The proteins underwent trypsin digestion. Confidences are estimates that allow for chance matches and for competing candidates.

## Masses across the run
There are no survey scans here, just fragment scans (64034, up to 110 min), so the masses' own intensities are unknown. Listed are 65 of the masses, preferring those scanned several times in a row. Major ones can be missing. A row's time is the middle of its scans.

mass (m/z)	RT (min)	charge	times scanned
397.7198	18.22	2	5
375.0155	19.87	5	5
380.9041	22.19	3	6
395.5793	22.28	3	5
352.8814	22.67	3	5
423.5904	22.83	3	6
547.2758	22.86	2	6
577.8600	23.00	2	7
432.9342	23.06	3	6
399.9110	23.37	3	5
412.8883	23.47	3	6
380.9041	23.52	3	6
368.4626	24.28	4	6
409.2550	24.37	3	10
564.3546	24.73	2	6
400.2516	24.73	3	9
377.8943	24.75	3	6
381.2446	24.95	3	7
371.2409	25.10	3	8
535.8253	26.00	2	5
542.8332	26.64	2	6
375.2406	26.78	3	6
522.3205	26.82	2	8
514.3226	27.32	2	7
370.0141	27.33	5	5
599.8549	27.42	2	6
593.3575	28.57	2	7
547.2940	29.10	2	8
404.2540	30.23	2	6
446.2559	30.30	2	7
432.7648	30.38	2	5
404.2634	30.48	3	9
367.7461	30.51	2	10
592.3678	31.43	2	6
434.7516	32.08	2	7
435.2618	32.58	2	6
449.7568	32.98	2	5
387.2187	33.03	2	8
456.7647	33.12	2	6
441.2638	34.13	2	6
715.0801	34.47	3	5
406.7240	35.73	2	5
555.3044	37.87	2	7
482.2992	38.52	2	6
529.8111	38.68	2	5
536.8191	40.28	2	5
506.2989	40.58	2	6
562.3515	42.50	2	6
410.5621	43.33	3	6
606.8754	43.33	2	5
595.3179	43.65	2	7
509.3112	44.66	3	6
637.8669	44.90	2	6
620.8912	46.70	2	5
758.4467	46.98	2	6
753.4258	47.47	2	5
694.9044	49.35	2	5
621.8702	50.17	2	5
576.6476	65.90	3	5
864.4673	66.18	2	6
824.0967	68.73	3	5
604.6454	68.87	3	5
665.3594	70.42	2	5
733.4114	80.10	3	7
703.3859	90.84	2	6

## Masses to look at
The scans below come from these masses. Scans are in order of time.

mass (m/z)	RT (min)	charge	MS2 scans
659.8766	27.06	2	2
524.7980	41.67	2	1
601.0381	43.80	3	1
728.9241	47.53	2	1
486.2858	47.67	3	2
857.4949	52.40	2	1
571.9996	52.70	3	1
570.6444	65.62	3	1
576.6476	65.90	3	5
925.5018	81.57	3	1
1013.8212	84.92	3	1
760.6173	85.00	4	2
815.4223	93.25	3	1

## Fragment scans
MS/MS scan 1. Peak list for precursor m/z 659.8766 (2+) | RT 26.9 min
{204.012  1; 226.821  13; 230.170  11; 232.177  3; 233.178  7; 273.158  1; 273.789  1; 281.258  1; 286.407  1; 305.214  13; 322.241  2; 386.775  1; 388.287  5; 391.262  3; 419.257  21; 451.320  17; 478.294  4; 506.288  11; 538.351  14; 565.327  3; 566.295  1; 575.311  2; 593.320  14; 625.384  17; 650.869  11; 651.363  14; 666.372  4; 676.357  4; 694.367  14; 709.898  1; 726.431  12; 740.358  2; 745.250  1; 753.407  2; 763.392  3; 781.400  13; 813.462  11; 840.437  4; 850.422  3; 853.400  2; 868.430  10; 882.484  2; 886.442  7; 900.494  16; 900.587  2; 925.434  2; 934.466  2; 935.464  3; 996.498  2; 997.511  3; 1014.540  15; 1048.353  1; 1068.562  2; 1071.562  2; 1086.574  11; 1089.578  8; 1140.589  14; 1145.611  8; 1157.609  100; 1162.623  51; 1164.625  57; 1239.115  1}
Peptide: (+304.21)-NSSTSSK(+304.21) (prob. 0.99)
Annotation: b1 at 419.257 | y3 at 625.384 | y1 at 451.320 | y6 at 900.494 | y2 at 538.351 | prec-NH3++ at 651.363 | b3 at 593.320 | b4 at 694.367 | b5 at 781.400 | tag ion at 305.214 | y4 at 726.431 | y5 at 813.462 | b2 at 506.288 | prec-H2O++ at 650.869 | b6 at 868.430 | a2 at 478.294 | b4-H2O at 676.357 | a4 at 666.372 | a6 at 840.437 | b6-H2O at 850.422 | a3 at 565.327 | b5-H2O at 763.392 | a1 at 391.262 | a5 at 753.407 | y6-H2O at 882.484 | b3-H2O at 575.311

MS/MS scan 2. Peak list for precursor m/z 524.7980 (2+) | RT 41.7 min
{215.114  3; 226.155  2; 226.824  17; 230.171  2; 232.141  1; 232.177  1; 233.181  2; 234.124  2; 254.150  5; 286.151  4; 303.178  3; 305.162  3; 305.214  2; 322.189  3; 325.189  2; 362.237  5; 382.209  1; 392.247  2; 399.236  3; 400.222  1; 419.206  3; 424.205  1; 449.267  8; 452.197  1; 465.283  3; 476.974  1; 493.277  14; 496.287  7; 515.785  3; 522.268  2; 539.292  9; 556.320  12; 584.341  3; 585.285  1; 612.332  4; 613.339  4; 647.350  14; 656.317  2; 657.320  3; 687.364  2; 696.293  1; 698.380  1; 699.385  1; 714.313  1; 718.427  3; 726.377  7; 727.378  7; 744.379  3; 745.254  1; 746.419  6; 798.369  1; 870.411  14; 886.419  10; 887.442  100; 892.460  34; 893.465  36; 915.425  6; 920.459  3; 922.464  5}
Peptide: (+304.21)-GMPGVAGR (prob. 0.98)
Annotation: b4 at 647.350 | b2 at 493.277 | y6 at 556.320 | y6-NH3 at 539.292 | b5 at 746.419 | b1 at 362.237 | y3-NH3 at 286.151 | a5 at 718.427 | a2 at 465.283 | y2-NH3 at 215.114 | y3 at 303.178 | y7 at 687.364 | tag ion at 305.214 | y2 at 232.141

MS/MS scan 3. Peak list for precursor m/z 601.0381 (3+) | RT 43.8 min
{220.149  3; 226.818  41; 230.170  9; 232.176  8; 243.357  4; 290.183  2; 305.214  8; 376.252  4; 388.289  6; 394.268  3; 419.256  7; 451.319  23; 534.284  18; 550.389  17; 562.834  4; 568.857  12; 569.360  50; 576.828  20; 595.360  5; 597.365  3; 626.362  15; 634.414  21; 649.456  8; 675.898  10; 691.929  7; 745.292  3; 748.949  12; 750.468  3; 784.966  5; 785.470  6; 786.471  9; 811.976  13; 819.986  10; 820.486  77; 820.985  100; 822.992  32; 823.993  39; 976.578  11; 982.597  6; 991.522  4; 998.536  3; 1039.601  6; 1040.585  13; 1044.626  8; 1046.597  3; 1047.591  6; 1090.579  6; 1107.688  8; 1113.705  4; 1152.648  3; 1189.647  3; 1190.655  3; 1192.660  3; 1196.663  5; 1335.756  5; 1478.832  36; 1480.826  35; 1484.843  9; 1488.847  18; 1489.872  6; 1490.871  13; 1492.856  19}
Peptide: (+304.21)-NDK(+304.21)GEVVK(+304.21) (prob. 0.98)
Annotation: y1 at 451.319 | y6++ at 634.414 | b5++ at 576.828 | b2 at 534.284 | y2 at 550.389 | b6++ at 626.362 | b7++ at 675.898 | tag ion at 305.214 | y3 at 649.456 | y7++ at 691.929 | b1 at 419.256 | prec-NH3+++ at 595.360 | b5 at 1152.648

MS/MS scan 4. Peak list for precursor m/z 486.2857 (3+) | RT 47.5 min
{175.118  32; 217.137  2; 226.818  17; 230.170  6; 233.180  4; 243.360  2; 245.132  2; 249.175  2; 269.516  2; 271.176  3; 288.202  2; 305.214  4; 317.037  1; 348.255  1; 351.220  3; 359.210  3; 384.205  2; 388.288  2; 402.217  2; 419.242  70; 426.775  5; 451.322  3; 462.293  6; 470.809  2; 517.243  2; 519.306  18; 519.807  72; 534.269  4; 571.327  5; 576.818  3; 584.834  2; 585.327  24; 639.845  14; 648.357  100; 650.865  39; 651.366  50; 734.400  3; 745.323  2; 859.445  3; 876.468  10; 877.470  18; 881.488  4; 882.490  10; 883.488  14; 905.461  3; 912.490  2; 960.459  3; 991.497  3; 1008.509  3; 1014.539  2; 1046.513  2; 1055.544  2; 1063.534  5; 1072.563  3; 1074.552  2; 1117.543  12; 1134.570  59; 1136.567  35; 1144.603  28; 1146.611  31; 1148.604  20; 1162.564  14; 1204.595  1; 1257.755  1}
Peptide: (+304.21)-DK(+304.21)ADMLR (prob. 0.99)
Annotation: b4++ at 519.807 | y3 at 419.242 | y1 at 175.118 | b5++ at 585.327 | y6++ at 519.306 | b3++ at 462.293 | b2++ at 426.775 | y4 at 534.269 | tag ion at 305.214 | y2-NH3 at 271.176 | b5-NH3++ at 576.818 | y2 at 288.202 | y4-NH3 at 517.243 | y3-NH3 at 402.217

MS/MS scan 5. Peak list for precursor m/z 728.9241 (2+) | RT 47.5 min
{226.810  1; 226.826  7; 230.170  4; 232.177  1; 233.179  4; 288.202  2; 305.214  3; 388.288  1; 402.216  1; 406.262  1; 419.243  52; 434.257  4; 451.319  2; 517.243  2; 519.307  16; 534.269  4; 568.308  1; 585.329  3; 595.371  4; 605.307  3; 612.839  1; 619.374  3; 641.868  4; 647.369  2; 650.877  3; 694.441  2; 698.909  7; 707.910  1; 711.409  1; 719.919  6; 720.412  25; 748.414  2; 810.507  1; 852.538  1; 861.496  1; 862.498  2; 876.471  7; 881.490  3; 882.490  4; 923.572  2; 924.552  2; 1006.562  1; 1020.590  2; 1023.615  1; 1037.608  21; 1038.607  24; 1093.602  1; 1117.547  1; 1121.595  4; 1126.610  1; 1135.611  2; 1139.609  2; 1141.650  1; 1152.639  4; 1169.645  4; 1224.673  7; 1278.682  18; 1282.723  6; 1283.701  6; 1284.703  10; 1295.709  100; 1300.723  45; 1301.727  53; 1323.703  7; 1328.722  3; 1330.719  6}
Same neutral mass as scan 4, in a different charge state and at about the same time. The peaks in common include that scan's b5++, y2, y3, y4 and y6++.
Peptide: (+304.21)-DK(+304.21)ADMLR (prob. 0.99)
Annotation: y3 at 419.243 | prec-NH3++ at 720.412 | b4 at 1038.607 | y6 at 1037.608 | y6++ at 519.307 | prec-H2O++ at 719.919 | b6 at 1282.723 | y4 at 534.269 | b6++ at 641.868 | b5 at 1169.645 | b5++ at 585.329 | tag ion at 305.214 | internal-K(+304.21)AD at 619.374 | y5 at 605.307 | y2 at 288.202 | b3 at 923.572 | y4-NH3 at 517.243 | b4-H2O at 1020.590 | b2 at 852.538 | a5 at 1141.650 | y3-NH3 at 402.216
Another precursor seems to contribute: (+304.21)-EVNTIGSK(+304.21) (2+, m/z 728.44): y1 at 451.319 | y3 at 595.371 | b3 at 647.369 | b4 at 748.414 | b5 at 861.496

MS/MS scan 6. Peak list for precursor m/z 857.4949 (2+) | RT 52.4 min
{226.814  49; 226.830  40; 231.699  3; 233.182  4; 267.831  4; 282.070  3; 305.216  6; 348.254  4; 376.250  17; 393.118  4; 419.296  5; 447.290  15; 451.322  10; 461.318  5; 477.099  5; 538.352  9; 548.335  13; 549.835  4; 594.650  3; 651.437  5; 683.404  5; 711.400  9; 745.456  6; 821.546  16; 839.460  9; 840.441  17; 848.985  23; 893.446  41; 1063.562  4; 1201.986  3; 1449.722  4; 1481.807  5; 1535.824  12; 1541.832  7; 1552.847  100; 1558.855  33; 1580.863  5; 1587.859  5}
Peptide: (+304.21)-RGEMDAVISK(+304.21) (prob. 0.99)
Annotation: b5 at 893.446 | prec-NH3++ at 848.985 | y5 at 821.546 | y1 at 451.322 | y2 at 538.352 | tag ion at 305.216 | b1 at 461.318 | y3 at 651.437 | b7 at 1063.562

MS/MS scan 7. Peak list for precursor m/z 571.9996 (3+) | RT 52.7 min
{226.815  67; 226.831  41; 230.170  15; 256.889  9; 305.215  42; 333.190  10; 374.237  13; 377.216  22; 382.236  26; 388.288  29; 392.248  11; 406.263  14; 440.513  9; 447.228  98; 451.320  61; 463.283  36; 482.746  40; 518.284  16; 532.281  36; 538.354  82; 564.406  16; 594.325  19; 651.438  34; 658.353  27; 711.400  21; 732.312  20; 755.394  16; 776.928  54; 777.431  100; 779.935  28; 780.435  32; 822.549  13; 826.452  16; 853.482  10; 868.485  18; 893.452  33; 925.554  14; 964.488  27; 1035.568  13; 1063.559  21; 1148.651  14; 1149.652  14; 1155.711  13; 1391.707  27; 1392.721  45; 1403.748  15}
Same neutral mass as scan 6, at another charge and at about the same time. The peaks in common include that scan's b5, b7, y1, y2 and y3.
Peptide: (+304.21)-RGEMDAVISK(+304.21) (prob. 0.95)
Annotation: b5++ at 447.228 | y2 at 538.354 | y1 at 451.320 | tag ion at 305.215 | b6++ at 482.746 | b7++ at 532.281 | y3 at 651.438 | b5 at 893.452 | b6 at 964.488 | b7 at 1063.559

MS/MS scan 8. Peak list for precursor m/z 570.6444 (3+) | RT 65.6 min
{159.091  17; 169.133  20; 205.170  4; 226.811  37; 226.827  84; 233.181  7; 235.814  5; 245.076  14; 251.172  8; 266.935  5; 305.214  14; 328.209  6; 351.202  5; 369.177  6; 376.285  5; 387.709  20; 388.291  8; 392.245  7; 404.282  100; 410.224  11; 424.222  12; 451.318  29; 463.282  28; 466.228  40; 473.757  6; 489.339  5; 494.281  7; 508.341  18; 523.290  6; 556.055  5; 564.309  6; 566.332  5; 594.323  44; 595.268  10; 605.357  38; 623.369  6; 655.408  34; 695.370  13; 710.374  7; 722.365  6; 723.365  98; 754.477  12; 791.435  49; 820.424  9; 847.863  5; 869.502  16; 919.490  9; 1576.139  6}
Peptide: (+304.21)-SAMEPVWN(-17.03)GK(+304.21) (prob. 0.75)
Annotation: b4 at 723.365 | y4 at 791.435 | b3 at 594.323 | y3 at 605.357 | y1 at 451.318 | b2 at 463.282 | y4-NH3++ at 387.709 | y2 at 508.341 | imm(W) at 159.091 | tag ion at 305.214 | a4 at 695.370 | b6 at 919.490 | b5 at 820.424 | y6++ at 494.281 | b1 at 392.245 | a3 at 566.332

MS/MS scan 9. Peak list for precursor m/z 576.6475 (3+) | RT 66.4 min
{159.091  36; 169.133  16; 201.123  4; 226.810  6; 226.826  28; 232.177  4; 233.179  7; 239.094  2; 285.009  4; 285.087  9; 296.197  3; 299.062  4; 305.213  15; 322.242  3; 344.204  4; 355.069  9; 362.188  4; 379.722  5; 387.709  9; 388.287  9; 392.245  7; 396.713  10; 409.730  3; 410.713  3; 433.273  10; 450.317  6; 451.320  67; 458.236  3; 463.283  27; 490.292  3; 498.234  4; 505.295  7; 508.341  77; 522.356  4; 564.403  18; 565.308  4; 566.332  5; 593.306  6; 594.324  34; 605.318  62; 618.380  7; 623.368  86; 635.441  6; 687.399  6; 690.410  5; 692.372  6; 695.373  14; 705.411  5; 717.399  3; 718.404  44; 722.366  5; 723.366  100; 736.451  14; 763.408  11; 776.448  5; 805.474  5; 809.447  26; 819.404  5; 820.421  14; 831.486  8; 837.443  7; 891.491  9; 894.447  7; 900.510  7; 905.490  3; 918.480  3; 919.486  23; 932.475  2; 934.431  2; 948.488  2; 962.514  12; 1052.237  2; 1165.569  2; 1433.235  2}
Peptide: (+304.21)-SAMEPVWN(+0.98)GK(+304.21) (prob. 0.90)
Annotation: b4 at 723.366 | y3 at 623.368 | y2 at 508.341 | y1 at 451.320 | imm(W) at 159.091 | b3 at 594.324 | b2 at 463.283 | y4 at 809.447 | b6 at 919.486 | tag ion at 305.213 | b5 at 820.421 | a4 at 695.373 | y4-NH3++ at 396.713 | y5-NH3 at 891.491 | b1 at 392.245 | a3 at 566.332 | internal-PVWN(+0.98) at 498.234

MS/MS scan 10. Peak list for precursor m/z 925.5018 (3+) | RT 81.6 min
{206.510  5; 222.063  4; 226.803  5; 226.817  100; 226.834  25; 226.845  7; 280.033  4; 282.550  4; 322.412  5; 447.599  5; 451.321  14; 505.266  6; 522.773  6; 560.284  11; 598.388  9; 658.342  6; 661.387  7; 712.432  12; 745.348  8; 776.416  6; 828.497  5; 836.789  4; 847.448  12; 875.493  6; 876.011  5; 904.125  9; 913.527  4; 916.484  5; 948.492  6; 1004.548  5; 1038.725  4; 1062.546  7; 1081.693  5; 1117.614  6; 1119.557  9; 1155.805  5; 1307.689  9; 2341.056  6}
Peptide: (+304.21)-ENIDATNGPVITGAIEYNFK(+304.21) (prob. 0.99)
Annotation: y1 at 451.321 | y3 at 712.432 | b5 at 847.448 | b8 at 1119.557 | y2 at 598.388 | b7 at 1062.546 | b3 at 661.387 | y4 at 875.493 | b4 at 776.416 | b6 at 948.492 | y6 at 1117.614 | y5 at 1004.548

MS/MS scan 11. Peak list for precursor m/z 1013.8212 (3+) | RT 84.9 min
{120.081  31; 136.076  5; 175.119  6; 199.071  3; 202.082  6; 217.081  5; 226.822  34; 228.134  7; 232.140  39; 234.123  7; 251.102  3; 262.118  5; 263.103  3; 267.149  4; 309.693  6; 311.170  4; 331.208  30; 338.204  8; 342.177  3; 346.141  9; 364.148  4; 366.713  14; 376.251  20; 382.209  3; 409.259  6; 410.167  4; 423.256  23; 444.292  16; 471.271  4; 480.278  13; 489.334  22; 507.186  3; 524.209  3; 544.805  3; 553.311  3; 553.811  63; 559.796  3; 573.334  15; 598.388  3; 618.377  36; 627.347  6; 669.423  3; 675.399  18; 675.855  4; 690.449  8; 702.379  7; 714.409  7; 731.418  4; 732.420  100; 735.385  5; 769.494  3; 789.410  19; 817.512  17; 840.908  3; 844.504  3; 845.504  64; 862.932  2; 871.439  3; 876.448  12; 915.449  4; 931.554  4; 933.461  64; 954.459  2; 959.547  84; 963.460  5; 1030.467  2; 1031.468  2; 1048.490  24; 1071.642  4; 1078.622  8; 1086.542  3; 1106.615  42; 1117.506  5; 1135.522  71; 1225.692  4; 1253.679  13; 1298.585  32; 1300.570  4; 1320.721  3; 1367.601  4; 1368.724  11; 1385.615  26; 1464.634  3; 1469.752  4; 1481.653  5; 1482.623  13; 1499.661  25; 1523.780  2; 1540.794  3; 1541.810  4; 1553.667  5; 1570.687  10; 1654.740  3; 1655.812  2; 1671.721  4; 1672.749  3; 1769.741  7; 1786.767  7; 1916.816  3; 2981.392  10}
Peptide: (+304.21)-ALEGGINFFDTANSYSDGSSEEIVGR (prob. 0.99)
Annotation: b5 at 732.420 | b7 at 959.547 | y11 at 1135.522 | y9 at 933.461 | b6 at 845.504 | b8 at 1106.615 | y2 at 232.140 | b3 at 618.377 | y12 at 1298.585 | imm(F) at 120.081 | y3 at 331.208 | y13 at 1385.615 | y14 at 1499.661 | y10 at 1048.490 | b2 at 489.334 | b1 at 376.251 | y7 at 789.410 | b4 at 675.399 | a6 at 817.512 | y4 at 444.292 | y5 at 573.334 | b9 at 1253.679 | y14-NH3 at 1482.623 | y8 at 876.448 | y15 at 1570.687 | internal-FDT-H2O at 346.141 | a8 at 1078.622 | b5-H2O at 714.409 | y17 at 1786.767 | y6 at 702.379 | internal-NF-CO at 234.123 | y17-NH3 at 1769.741 | internal-IN at 228.134 | y1 at 175.119 | internal-NS at 202.082 | internal-NF at 262.118 | internal-DT at 217.081 | imm(Y) at 136.076 | y14-H2O at 1481.653 | y15-NH3 at 1553.667 | y11-H2O at 1117.506 | y13-H2O at 1367.601 | a9 at 1225.692 | y9-H2O at 915.449 | internal-FFD at 410.167 | internal-FDT at 364.148 | a7 at 931.554 | b11 at 1469.752 | b12 isotope at 1541.810 | internal-FD at 263.103 | internal-SY at 251.102 | internal-NFFD at 524.209 | internal-GGIN at 342.177 | y18-NH3 at 1916.816 | b12 at 1540.794 | internal-DT-H2O at 199.071 | b12-NH3 at 1523.780 | y10-NH3 at 1031.468

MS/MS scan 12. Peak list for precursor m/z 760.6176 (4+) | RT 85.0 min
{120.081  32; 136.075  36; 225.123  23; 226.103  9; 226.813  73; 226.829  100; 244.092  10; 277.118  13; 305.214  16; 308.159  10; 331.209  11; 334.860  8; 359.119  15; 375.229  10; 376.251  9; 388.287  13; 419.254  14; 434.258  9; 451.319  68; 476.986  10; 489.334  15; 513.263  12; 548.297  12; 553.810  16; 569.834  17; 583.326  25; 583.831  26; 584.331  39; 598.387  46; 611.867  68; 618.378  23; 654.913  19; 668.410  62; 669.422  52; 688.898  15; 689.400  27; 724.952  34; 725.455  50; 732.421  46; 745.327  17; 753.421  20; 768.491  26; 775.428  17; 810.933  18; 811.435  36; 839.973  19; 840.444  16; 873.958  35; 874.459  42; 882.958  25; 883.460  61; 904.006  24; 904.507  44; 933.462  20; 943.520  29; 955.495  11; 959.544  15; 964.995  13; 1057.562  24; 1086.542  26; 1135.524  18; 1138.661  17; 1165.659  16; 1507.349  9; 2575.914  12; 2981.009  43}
The same neutral mass as scan 11, in a different charge state and at about the same time. Shared peaks include that scan's b1, b2, b3, b5, b7, y3, y9 and y11.
Peptide: (+304.21)-ALEGGINFFDTANSYSDGSSEEIVGR (prob. 0.90)
Annotation: b5 at 732.421 | imm(Y) at 136.075 | imm(F) at 120.081 | b3 at 618.378 | y9 at 933.462 | y11 at 1135.524 | tag ion at 305.214 | b7 at 959.544 | b2 at 489.334 | y3 at 331.209 | b1 at 376.251

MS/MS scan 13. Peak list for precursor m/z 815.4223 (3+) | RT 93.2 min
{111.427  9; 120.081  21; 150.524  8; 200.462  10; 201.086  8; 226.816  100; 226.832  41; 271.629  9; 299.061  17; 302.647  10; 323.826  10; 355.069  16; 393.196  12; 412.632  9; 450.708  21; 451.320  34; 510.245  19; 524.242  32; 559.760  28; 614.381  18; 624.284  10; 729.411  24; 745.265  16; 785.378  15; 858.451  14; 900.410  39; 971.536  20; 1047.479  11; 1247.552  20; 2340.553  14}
Peptide: (+304.21)-GFEM(+15.99)DFAELLLEDYK(+304.21) (prob. 0.99)
Annotation: b5 at 900.410 | y1 at 451.320 | y3 at 729.411 | imm(F) at 120.081 | y5 at 971.536 | b8 at 1247.552 | y2 at 614.381 | b4 at 785.378 | y4 at 858.451 | b6 at 1047.479

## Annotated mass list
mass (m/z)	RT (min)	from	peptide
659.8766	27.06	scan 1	(+304.21)-NSSTSSK(+304.21)
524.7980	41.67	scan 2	(+304.21)-GMPGVAGR
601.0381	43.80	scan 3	(+304.21)-NDK(+304.21)GEVVK(+304.21)
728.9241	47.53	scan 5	(+304.21)-DK(+304.21)ADMLR
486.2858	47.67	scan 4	(+304.21)-DK(+304.21)ADMLR
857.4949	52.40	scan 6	(+304.21)-RGEMDAVISK(+304.21)
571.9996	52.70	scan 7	(+304.21)-RGEMDAVISK(+304.21)
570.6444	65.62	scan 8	(+304.21)-SAMEPVWN(-17.03)GK(+304.21) (uncertain)
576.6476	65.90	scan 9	(+304.21)-SAMEPVWN(+0.98)GK(+304.21)
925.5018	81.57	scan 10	(+304.21)-ENIDATNGPVITGAIEYNFK(+304.21)
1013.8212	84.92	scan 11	(+304.21)-ALEGGINFFDTANSYSDGSSEEIVGR
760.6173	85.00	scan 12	(+304.21)-ALEGGINFFDTANSYSDGSSEEIVGR
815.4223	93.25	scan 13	(+304.21)-GFEM(+15.99)DFAELLLEDYK(+304.21)